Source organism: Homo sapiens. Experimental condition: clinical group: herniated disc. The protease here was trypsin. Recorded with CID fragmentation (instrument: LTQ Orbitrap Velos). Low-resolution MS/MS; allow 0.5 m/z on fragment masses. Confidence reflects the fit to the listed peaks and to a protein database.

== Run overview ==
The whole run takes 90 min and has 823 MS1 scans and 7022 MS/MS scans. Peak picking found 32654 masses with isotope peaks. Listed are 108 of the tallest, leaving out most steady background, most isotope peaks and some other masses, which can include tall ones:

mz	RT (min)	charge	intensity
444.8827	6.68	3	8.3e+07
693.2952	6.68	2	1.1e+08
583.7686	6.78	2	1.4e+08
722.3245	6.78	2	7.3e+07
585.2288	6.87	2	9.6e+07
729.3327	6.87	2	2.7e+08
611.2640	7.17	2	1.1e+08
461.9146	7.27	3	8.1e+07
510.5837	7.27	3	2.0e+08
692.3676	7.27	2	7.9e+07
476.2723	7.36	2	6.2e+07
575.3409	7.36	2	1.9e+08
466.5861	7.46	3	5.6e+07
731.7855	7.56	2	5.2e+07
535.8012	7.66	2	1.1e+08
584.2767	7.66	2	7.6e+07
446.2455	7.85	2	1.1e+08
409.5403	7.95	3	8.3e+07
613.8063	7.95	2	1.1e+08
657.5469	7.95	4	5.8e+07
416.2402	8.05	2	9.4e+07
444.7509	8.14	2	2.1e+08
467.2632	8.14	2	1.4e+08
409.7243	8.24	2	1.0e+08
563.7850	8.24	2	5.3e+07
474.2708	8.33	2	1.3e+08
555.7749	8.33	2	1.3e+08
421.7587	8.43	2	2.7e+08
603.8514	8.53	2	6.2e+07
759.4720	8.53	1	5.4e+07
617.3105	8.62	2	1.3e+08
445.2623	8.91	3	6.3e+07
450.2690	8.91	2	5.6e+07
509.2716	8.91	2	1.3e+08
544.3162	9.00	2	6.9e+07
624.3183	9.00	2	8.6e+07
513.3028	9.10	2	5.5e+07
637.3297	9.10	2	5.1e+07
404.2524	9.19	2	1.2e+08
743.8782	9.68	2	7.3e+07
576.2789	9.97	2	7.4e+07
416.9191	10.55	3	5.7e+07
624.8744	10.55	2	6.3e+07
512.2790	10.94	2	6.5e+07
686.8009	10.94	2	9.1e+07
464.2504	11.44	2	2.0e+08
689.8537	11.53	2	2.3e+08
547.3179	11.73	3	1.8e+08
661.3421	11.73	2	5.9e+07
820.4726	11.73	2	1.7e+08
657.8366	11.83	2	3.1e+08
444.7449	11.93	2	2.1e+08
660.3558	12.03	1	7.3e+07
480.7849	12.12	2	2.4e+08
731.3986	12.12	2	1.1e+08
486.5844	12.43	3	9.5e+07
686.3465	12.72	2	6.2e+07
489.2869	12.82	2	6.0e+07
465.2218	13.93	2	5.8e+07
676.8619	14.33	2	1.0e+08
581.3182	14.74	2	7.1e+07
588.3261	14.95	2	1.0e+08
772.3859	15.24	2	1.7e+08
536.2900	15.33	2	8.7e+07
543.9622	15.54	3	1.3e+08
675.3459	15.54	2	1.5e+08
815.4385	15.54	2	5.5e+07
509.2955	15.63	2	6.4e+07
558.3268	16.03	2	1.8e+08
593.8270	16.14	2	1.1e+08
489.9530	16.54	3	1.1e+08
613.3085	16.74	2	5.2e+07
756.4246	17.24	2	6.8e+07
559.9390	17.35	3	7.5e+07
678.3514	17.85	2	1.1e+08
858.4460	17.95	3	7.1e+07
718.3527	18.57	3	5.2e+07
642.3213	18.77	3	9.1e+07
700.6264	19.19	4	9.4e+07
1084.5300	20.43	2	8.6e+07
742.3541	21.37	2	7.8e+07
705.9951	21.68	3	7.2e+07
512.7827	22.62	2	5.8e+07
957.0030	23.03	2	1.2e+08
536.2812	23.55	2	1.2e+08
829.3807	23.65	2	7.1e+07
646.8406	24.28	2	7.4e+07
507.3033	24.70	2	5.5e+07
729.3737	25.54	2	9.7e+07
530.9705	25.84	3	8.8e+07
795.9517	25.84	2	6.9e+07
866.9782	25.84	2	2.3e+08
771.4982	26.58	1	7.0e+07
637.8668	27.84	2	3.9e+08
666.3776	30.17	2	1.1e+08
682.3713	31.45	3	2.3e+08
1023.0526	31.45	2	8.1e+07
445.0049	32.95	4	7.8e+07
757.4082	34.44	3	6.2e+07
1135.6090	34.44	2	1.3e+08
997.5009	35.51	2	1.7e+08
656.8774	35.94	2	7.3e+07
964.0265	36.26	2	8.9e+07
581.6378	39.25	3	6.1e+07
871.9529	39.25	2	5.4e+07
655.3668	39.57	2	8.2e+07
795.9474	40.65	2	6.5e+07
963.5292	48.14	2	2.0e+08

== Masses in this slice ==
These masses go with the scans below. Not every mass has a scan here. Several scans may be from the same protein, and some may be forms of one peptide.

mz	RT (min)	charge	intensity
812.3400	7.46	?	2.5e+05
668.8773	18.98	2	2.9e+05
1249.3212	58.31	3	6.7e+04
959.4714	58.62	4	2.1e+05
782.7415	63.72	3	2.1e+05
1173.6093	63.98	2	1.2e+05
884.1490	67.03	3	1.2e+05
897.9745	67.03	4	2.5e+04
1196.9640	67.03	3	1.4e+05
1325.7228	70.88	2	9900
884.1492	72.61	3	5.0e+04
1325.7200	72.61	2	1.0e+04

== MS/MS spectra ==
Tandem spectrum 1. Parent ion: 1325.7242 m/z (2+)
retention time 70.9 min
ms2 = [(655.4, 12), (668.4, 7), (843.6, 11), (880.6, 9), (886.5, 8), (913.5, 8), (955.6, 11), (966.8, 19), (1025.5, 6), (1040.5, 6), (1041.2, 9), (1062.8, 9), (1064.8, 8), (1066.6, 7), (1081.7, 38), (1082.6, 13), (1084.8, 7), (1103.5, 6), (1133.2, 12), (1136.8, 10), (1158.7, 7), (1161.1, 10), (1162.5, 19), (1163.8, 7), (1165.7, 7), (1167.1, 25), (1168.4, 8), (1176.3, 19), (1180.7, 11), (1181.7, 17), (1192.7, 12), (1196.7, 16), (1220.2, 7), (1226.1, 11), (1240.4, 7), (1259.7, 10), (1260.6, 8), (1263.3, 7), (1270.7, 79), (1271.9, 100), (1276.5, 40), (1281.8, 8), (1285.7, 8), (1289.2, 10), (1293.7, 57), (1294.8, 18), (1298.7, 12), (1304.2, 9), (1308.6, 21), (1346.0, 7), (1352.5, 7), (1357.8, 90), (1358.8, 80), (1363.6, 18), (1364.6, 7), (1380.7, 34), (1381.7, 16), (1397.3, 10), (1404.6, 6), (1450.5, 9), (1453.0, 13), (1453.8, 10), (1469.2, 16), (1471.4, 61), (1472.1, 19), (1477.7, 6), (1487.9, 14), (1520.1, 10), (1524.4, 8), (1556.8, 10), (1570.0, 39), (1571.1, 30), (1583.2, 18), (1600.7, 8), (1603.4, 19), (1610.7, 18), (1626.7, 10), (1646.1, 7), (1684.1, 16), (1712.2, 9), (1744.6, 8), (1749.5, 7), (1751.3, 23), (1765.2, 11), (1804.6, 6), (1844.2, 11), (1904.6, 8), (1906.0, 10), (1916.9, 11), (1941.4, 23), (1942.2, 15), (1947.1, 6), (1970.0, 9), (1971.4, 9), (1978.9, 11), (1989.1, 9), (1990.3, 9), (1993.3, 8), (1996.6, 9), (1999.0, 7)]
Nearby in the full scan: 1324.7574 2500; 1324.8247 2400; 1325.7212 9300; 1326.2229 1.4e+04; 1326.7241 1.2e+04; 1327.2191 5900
Rank 1: NADPAELEQIVLSPAFILAAE[+14.0157]SLPK [unlikely]
From: Collagen alpha-3(VI) chain (COL6A3, P12111), if the peptide is right
Interpreted peaks: y9 955.6 | y12 1270.7 | y13 1357.8 | y15 1570.0 | b10 1081.7 | b11 1180.7 | b12 1293.7 | b13 1380.7 | b14 1477.7 | y10-18 1084.8 | b11-18 1162.5 | b13-17 1363.6 | b10 M+1 1082.6 | b12 M+1 1294.8 | y13 M+1 1358.8 | b13-17 M+1 1364.6 | b13 M+1 1381.7 | y15 M+1 1571.1

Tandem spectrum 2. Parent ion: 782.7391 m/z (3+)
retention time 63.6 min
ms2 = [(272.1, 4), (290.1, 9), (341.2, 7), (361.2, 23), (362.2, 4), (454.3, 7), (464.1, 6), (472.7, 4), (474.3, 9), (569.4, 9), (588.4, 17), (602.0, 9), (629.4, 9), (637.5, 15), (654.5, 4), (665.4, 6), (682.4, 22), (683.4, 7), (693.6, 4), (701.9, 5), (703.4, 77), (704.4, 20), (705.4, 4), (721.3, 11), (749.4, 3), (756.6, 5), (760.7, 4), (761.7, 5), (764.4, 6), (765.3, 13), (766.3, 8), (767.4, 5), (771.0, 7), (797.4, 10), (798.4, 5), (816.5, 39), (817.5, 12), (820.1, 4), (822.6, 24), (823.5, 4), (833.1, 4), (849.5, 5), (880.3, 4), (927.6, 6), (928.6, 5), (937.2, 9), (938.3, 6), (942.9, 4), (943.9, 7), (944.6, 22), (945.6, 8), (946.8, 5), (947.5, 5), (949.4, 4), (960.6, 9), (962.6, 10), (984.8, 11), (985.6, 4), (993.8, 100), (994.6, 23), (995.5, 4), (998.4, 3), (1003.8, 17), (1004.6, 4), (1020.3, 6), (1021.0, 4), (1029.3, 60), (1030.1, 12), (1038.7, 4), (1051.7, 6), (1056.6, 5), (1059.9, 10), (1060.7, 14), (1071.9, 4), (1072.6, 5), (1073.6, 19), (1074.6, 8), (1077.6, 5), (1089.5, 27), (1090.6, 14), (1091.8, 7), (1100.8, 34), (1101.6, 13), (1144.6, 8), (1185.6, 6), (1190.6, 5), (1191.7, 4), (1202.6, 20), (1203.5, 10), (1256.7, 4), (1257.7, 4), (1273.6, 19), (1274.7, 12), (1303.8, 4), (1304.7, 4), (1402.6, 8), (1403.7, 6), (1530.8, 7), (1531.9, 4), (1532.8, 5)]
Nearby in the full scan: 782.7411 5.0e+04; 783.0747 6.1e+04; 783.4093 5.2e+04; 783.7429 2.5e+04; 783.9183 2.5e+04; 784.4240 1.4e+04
Rank 1: LNLLDLDYELAEQLDNIAE[+14.0157]K [probable]
From: Collagen alpha-3(VI) chain (COL6A3, P12111)
Interpreted peaks: y2 290.1 | y3 361.2 | y4 474.3 | y5 588.4 | y6 703.4 | y7 816.5 | y8 944.6 | y9 1073.6 | y10 1144.6 | y11^2 629.4 | y14^2 833.1 | y17^2 1003.8 | y18^2 1059.9 | b3 341.2 | b4 454.3 | b5 569.4 | b6 682.4 | b7 797.4 | b8 960.6 | b9 1089.5 | b10 1202.6 | b10^2 602.0 | b11 1273.6 | b11^2 637.5 | b12 1402.6 | b12^2 701.9 | b13 1530.8 | b14^2 822.6 | b16^2 937.2 | b17^2 993.8 | b18^2 1029.3 | b19^2 1100.8 | y13-17 1532.8 | b6-17 665.4 | b9-17 1072.6 | b10-17 1185.6 | b11-17 1256.7 | b17-18^2 984.8 | y3 M+1 362.2 | b6 M+1 683.4 | y6 M+1 704.4 | y7 M+1 817.5 | y8 M+1 945.6 | y9 M+1 1074.6 | b9 M+1 1090.6 | b10 M+1 1203.5 | b11 M+1 1274.7 | b12 M+1 1403.7 | b13 M+1 1531.9

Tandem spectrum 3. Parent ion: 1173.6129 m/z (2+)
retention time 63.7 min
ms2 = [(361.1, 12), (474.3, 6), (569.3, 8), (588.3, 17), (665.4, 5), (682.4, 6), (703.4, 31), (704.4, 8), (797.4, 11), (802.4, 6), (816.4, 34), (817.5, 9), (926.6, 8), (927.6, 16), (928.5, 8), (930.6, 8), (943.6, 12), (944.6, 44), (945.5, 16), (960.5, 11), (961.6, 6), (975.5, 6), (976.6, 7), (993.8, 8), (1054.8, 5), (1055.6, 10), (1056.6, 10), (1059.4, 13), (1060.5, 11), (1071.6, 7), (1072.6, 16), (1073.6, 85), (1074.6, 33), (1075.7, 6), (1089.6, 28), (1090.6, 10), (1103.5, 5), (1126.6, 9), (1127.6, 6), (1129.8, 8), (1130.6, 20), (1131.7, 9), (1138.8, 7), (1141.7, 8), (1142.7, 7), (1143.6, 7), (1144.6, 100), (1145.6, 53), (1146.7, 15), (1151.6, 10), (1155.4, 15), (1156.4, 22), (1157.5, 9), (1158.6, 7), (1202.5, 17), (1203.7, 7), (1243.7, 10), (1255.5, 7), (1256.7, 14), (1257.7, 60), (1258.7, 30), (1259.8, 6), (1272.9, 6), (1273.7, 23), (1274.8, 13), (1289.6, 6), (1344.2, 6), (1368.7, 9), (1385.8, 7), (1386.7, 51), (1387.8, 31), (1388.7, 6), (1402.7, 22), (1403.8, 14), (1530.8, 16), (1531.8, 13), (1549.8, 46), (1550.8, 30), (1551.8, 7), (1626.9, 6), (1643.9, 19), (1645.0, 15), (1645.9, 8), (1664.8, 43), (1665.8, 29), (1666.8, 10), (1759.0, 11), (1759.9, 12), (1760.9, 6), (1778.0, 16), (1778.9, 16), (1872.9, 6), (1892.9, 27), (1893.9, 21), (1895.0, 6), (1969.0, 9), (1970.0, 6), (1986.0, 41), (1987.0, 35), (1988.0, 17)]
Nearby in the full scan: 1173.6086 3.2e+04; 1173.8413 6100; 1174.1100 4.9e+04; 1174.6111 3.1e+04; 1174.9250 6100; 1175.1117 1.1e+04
The same neutral mass as scan 2, at another charge and at about the same time. Shared peaks include that scan's y3, y4, y5, y6, y7, y8, y9 and y10.
Rank 1: LNLLDLDYELAEQLDNIAE[+14.0157]K [probable]
From: Collagen alpha-3(VI) chain (COL6A3, P12111)
Interpreted peaks: y3 361.1 | y4 474.3 | y5 588.3 | y6 703.4 | y7 816.4 | y8 944.6 | y9 1073.6 | y10 1144.6 | y11 1257.7 | y12 1386.7 | y13 1549.8 | y14 1664.8 | y15 1778.0 | y16 1892.9 | b5 569.3 | b6 682.4 | b7 797.4 | b8 960.5 | b9 1089.6 | b10 1202.5 | b11 1273.7 | b12 1402.7 | b13 1530.8 | b14 1643.9 | b15 1759.0 | b16 1872.9 | b17 1986.0 | y8-18 926.6 | y9-18 1055.6 | y9-17 1056.6 | y10-18 1126.6 | y12-18 1368.7 | b6-17 665.4 | b8-17 943.6 | b9-18 1071.6 | b9-17 1072.6 | b11-17 1256.7 | b12-17 1385.8 | b14-17 1626.9 | b17-17 1969.0 | y6 M+1 704.4 | y7 M+1 817.5 | y8 M+1 945.5 | b8 M+1 961.6 | y9 M+1 1074.6 | b9 M+1 1090.6 | y10 M+1 1145.6 | b10 M+1 1203.7 | y11 M+1 1258.7 | b11 M+1 1274.8 | y12 M+1 1387.8 | b12 M+1 1403.8 | y13 M+1 1550.8 | b14 M+1 1645.0 | y14 M+1 1665.8 | y15 M+1 1778.9 | y16 M+1 1893.9 | b17-17 M+1 1970.0 | b17 M+1 1987.0

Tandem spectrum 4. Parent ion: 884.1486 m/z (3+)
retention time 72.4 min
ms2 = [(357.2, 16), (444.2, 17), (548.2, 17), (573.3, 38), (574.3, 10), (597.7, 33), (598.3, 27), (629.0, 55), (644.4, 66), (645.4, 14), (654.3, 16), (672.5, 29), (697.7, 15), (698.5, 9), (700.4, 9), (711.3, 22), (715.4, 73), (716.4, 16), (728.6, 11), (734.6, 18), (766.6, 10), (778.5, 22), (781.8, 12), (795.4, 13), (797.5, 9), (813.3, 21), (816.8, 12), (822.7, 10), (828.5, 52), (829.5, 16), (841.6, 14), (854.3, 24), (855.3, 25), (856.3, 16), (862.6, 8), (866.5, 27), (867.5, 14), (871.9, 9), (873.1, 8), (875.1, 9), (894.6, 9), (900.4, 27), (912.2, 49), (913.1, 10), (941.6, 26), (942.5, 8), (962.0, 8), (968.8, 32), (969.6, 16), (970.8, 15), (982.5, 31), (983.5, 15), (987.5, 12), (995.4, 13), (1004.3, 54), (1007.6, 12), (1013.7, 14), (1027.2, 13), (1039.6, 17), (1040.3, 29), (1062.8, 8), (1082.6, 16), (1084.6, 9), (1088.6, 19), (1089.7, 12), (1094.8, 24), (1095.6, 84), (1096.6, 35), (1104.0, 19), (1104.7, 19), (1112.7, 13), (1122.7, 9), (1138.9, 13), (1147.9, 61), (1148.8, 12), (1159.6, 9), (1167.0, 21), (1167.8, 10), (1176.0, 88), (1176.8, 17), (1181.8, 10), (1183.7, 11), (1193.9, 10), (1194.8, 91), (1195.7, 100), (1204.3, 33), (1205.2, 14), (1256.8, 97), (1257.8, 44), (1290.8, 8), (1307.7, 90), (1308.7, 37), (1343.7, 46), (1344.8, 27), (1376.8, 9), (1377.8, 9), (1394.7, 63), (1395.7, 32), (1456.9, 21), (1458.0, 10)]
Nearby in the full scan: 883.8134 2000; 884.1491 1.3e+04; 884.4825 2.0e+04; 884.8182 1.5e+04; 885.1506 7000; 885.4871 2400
Rank 1: NADPAELE[+14.0157]QIVLSPAFILAAESLPK [probable]
From: Collagen alpha-3(VI) chain (COL6A3, P12111)
Interpreted peaks: y3 357.2 | y4 444.2 | y5 573.3 | y6 644.4 | y7 715.4 | y8 828.5 | y9 941.6 | y10 1088.6 | y11 1159.6 | y12 1256.8 | y12^2 629.0 | y13 1343.7 | y13^2 672.5 | y14 1456.9 | y15^2 778.5 | y19^2 1027.2 | y22^2 1176.0 | b6 598.3 | b7 711.3 | b8 854.3 | b9 982.5 | b10 1095.6 | b12 1307.7 | b12^2 654.3 | b13 1394.7 | b17^2 912.2 | b18^2 968.8 | b19^2 1004.3 | b20^2 1039.6 | b21^2 1104.0 | b22^2 1147.9 | b23^2 1204.3 | y5 M+1 574.3 | y6 M+1 645.4 | y7 M+1 716.4 | y8 M+1 829.5 | y9 M+1 942.5 | b9 M+1 983.5 | y10 M+1 1089.7 | b10 M+1 1096.6 | y12 M+1 1257.8 | b12 M+1 1308.7 | y13 M+1 1344.8 | b13 M+1 1395.7 | y14 M+1 1458.0

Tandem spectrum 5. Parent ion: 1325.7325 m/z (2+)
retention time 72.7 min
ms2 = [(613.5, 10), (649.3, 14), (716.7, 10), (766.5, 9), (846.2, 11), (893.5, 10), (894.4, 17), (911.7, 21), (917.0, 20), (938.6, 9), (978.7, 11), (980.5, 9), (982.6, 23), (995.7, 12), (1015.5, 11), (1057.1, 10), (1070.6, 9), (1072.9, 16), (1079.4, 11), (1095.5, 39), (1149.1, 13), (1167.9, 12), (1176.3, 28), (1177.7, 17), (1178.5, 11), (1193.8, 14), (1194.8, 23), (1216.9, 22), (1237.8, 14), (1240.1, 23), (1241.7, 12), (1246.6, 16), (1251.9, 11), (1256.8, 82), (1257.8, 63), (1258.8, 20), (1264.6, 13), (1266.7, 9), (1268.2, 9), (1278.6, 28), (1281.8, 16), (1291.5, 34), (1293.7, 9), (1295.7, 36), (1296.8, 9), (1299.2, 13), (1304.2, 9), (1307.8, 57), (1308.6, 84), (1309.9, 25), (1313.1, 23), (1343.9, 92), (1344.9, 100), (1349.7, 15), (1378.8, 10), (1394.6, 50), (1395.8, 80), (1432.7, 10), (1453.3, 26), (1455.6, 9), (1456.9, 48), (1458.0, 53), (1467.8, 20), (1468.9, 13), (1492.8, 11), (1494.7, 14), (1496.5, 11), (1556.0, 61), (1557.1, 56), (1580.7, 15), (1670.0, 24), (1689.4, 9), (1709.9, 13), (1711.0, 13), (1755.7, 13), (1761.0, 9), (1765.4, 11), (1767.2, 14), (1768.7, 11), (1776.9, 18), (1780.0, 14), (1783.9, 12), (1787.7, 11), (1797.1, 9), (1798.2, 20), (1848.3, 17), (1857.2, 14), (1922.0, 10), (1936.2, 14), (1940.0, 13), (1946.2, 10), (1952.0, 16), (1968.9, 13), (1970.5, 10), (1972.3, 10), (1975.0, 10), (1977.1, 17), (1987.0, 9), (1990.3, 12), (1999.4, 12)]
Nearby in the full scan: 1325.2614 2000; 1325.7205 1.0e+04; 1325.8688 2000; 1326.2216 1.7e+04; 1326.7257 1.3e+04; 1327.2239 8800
Rank 1: NADPAELE[+14.0157]QIVLSPAFILAAESLPK [unlikely]
From: Collagen alpha-3(VI) chain (COL6A3, P12111), if the peptide is right
Interpreted peaks: y12 1256.8 | y13 1343.9 | y14 1456.9 | y15 1556.0 | y17 1797.1 | b9 982.6 | b10 1095.5 | b11 1194.8 | b12 1307.8 | b16 1709.9 | b18 1936.2 | b11-17 1177.7 | b11-17 M+1 1178.5 | y12 M+1 1257.8 | y14 M+1 1458.0 | y15 M+1 1557.1 | b16 M+1 1711.0

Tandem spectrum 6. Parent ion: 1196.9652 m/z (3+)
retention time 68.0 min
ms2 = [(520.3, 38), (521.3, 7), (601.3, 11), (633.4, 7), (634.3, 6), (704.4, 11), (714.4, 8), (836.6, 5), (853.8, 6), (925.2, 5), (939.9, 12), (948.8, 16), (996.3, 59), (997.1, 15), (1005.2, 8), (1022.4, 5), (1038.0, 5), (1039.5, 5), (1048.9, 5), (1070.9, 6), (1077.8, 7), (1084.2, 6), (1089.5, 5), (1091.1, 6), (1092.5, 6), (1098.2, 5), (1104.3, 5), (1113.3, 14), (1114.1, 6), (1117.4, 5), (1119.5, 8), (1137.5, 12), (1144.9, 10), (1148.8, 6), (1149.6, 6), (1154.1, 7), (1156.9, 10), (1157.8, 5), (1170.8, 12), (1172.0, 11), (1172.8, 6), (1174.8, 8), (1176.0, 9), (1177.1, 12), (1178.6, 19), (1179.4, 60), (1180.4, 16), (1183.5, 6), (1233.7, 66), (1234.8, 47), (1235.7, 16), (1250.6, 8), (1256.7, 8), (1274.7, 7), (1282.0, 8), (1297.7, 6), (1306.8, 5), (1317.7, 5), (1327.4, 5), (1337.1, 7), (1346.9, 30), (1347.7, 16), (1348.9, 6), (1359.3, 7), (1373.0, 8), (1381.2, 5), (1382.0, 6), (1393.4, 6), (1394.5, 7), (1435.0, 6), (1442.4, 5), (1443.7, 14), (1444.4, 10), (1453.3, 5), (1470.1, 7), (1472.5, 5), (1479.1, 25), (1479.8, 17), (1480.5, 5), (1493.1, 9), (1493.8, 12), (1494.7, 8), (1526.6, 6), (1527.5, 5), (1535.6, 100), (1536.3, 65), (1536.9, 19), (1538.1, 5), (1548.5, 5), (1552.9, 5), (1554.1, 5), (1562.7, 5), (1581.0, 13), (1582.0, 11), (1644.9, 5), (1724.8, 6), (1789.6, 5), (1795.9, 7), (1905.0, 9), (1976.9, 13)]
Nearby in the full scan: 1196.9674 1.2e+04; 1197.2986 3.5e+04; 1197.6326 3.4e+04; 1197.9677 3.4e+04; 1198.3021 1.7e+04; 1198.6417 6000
Rank 1: GGAVPIGIGIGNADITEMQTISFIPDFAVAIPTFR [probable]
From: Collagen alpha-3(VI) chain (COL6A3, P12111)
Interpreted peaks: y4 520.3 | y5 633.4 | y6 704.4 | y11 1233.7 | y12 1346.9 | y13 1493.8 | y14 1581.0 | y22^2 1256.7 | b13 1077.8 | b20^2 948.8 | b21^2 1005.2 | b24^2 1178.6 | b29^2 1443.7 | b30^2 1479.1 | y17-18 1905.0 | b21-18^2 996.3 | b23-18^2 1113.3 | b31^2 or b17 1535.6 | y4 M+1 521.3 | y11 M+1 1234.8 | y12 M+1 1347.7 | y13 M+1 1494.7 | y14 M+1 1582.0

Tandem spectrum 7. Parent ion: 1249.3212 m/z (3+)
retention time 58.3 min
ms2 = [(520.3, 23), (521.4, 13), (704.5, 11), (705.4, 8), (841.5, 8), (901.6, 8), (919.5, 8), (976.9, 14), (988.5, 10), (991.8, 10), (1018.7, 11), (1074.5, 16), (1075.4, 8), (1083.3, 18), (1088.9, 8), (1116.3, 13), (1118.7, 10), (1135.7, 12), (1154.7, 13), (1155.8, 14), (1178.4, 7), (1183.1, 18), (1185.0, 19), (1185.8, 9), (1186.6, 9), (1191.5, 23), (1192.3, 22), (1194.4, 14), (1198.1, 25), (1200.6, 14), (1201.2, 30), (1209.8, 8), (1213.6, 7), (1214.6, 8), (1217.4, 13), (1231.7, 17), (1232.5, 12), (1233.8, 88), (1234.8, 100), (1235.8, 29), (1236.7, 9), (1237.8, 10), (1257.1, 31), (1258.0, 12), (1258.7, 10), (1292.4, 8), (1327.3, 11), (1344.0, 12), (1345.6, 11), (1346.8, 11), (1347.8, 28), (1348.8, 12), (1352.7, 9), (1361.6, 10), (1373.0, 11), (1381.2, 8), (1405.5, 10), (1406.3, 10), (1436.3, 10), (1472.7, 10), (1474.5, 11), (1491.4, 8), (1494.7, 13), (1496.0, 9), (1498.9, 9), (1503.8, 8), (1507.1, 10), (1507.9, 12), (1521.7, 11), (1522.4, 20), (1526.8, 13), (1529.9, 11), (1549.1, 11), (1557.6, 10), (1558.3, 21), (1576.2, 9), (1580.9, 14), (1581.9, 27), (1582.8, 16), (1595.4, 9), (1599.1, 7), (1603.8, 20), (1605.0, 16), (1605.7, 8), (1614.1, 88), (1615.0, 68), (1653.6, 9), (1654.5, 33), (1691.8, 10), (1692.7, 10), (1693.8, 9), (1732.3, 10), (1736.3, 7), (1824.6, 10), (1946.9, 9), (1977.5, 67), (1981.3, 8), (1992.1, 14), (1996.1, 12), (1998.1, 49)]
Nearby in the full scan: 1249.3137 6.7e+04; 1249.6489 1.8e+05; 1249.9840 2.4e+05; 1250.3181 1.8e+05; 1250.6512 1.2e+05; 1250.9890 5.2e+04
Relative to scan 6, this peptide measures about 157.07 Da heavier. Recurring here: scan 6's y4, y6, y12 and y14. Shifted by that mass, divided by the ion's charge: that scan's b29^2 to 1521.7 (b30^2 here), b30^2 to 1557.6 (b31^2 here).
Rank 1: RGGAVPIGIGIGNADITEMQ[+0.9840]TISFIPDFAVAIPTFR [possible]; RGGAVPIGIGIGN[+0.9840]ADITEMQTISFIPDFAVAIPTFR [unlikely]
The doubt is over which residue is modified.
From: Collagen alpha-3(VI) chain (COL6A3, P12111), if the peptide is right
Interpreted peaks (top candidate): y4 520.3 | y6 704.5 | y12 1346.8 | y14 1580.9 | b11 991.8 | b18 1691.8 | b20^2 976.9 | b24^2 1200.6 | b29^2 1472.7 | b30^2 1521.7 | b31^2 1557.6 | b32^2 1614.1 | y11 or b14 1233.8 | y22^2 or b25^2 1257.1 | y31^2 or b33-18^2 1653.6 | b18 M+1 1692.7

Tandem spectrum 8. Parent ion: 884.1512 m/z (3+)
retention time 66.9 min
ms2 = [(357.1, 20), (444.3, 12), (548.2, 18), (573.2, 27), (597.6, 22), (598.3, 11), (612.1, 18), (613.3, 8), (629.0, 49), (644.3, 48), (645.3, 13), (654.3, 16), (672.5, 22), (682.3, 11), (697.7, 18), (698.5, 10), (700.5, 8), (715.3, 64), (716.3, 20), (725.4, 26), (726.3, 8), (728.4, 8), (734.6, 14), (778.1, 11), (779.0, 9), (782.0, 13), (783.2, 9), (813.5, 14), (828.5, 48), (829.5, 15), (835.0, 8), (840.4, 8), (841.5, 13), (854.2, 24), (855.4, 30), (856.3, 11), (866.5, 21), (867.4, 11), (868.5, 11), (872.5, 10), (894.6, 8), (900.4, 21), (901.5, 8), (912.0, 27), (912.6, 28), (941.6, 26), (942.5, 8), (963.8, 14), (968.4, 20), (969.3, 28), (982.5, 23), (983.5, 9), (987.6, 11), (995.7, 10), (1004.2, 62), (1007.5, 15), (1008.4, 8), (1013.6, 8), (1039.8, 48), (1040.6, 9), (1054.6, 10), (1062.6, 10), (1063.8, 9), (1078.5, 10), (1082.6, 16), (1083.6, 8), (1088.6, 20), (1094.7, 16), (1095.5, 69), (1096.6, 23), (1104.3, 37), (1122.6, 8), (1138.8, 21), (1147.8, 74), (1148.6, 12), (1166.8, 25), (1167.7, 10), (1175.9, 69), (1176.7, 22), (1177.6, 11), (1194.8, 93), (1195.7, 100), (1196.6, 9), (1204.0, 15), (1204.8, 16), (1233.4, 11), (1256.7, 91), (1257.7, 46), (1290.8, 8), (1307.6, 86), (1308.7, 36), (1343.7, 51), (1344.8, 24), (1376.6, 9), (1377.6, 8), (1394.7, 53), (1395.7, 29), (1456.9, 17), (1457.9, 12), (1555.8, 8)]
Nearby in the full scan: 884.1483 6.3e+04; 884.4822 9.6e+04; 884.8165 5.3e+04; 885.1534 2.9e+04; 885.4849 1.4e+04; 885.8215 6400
The same precursor as scan 4, but 5 min earlier. A modification may sit on another residue here, which would move the fragments between the two sites. Shared peaks include that scan's y9, y10, y12, y12^2, y13, y13^2, y14 and y22^2.
Rank 1: NADPAE[+14.0157]LEQIVLSPAFILAAESLPK [possible]; NAD[+14.0157]PAELEQIVLSPAFILAAESLPK [unlikely]
The doubt is over which residue is modified.
From: Collagen alpha-3(VI) chain (COL6A3, P12111), if the peptide is right
Interpreted peaks (top candidate): y3 357.1 | y4 444.3 | y5 573.2 | y6 644.3 | y7 715.3 | y8 828.5 | y9 941.6 | y10 1088.6 | y12 1256.7 | y12^2 629.0 | y13 1343.7 | y13^2 672.5 | y14 1456.9 | y15 1555.8 | y16^2 835.0 | y18^2 963.8 | y22^2 1175.9 | y23^2 1233.4 | b7 725.4 | b9 982.5 | b10 1095.5 | b12 1307.6 | b12^2 654.3 | b13 1394.7 | b15^2 782.0 | b16^2 855.4 | b17^2 912.0 | b18^2 968.4 | b19^2 1004.2 | b20^2 1039.8 | b21^2 1104.3 | b22^2 1147.8 | b23^2 1204.0 | b10-17 1078.5 | y6 M+1 645.3 | y7 M+1 716.3 | b7 M+1 726.3 | y8 M+1 829.5 | y9 M+1 942.5 | b9 M+1 983.5 | b10 M+1 1096.6 | y12 M+1 1257.7 | b12 M+1 1308.7 | y13 M+1 1344.8 | b13 M+1 1395.7 | y14 M+1 1457.9

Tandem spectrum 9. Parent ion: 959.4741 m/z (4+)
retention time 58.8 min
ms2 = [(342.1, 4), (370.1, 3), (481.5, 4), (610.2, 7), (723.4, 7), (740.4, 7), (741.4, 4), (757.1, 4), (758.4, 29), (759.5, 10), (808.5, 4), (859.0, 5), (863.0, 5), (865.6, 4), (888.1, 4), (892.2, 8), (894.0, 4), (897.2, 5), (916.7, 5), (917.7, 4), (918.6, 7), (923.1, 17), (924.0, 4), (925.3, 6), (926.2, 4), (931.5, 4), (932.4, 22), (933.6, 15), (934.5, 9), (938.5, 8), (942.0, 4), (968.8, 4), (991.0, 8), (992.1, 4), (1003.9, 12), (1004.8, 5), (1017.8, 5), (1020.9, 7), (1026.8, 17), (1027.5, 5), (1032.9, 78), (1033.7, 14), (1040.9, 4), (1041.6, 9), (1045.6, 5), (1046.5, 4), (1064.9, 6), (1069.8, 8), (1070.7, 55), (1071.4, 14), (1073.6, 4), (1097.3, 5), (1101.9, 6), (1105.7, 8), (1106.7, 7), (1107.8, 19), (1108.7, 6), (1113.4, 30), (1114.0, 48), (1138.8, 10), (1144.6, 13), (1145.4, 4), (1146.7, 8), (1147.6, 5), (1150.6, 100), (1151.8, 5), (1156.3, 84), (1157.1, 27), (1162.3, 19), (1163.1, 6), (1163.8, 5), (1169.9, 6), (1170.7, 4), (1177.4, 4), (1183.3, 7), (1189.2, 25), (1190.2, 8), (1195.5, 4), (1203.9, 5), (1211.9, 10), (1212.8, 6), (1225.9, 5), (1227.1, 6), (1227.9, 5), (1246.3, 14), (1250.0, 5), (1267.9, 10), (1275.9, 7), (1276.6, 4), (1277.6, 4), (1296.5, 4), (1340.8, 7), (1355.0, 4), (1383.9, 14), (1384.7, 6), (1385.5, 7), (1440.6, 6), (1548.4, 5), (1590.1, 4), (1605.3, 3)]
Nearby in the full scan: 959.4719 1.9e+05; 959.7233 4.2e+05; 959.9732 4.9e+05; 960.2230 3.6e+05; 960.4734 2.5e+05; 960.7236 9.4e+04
Rank 1: VGNVQELSELSEQVLETLHDAMHETLC[+71.0371]PGVTDAAK [probable]
From: Collagen alpha-3(VI) chain (COL6A3, P12111)
Interpreted peaks: y8 758.4 | y9 932.4 | y10 1045.6 | y20^2 1105.7 | y21^2 1162.3 | y25^2 1383.9 | y25^3 923.1 | y27^3 1003.9 | y28^2 1548.4 | y28^3 1032.9 | y29^3 1070.7 | y30^3 1113.4 | y31^3 1156.3 | y32^3 1189.2 | y34^3 1246.3 | b4 370.1 | b31^3 1144.6 | y10-18 1027.5 | b7-17 723.4 | b9-18 938.5 | b27^3 or y28-18^3 1026.8 | y22^2 or b22^2 1211.9 | y8 M+1 759.5 | y9 M+1 933.6 | y10 M+1 1046.5

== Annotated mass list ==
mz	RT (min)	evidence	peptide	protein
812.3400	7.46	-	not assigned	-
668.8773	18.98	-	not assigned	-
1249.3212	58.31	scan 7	RGGAVPIGIGIGNADITEMQ[+0.9840]TISFIPDFAVAIPTFR (uncertain)	COL6A3, if the peptide is right
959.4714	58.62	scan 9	VGNVQELSELSEQVLETLHDAMHETLC[+71.0371]PGVTDAAK	COL6A3
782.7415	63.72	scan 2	LNLLDLDYELAEQLDNIAE[+14.0157]K	COL6A3
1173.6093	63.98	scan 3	LNLLDLDYELAEQLDNIAE[+14.0157]K	COL6A3
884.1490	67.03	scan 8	NADPAE[+14.0157]LEQIVLSPAFILAAESLPK (uncertain)	COL6A3, if the peptide is right
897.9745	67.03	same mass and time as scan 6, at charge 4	GGAVPIGIGIGNADITEMQTISFIPDFAVAIPTFR	COL6A3
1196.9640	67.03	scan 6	GGAVPIGIGIGNADITEMQTISFIPDFAVAIPTFR	COL6A3
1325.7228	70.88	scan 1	NADPAELEQIVLSPAFILAAE[+14.0157]SLPK (only a guess)	COL6A3, if the peptide is right
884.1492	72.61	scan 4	NADPAELE[+14.0157]QIVLSPAFILAAESLPK	COL6A3
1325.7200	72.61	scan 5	NADPAELE[+14.0157]QIVLSPAFILAAESLPK (only a guess)	COL6A3, if the peptide is right

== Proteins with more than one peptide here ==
- Scans 2, 3, 4, 6 and 9: 4 peptides of Collagen alpha-3(VI) chain (COL6A3, P12111). These scans cover residues 977-1001, 1158-1192, 1799-1833 and 2008-2027 of its 3177 residues. Scans 1, 5, 7 and 8 may belong here too.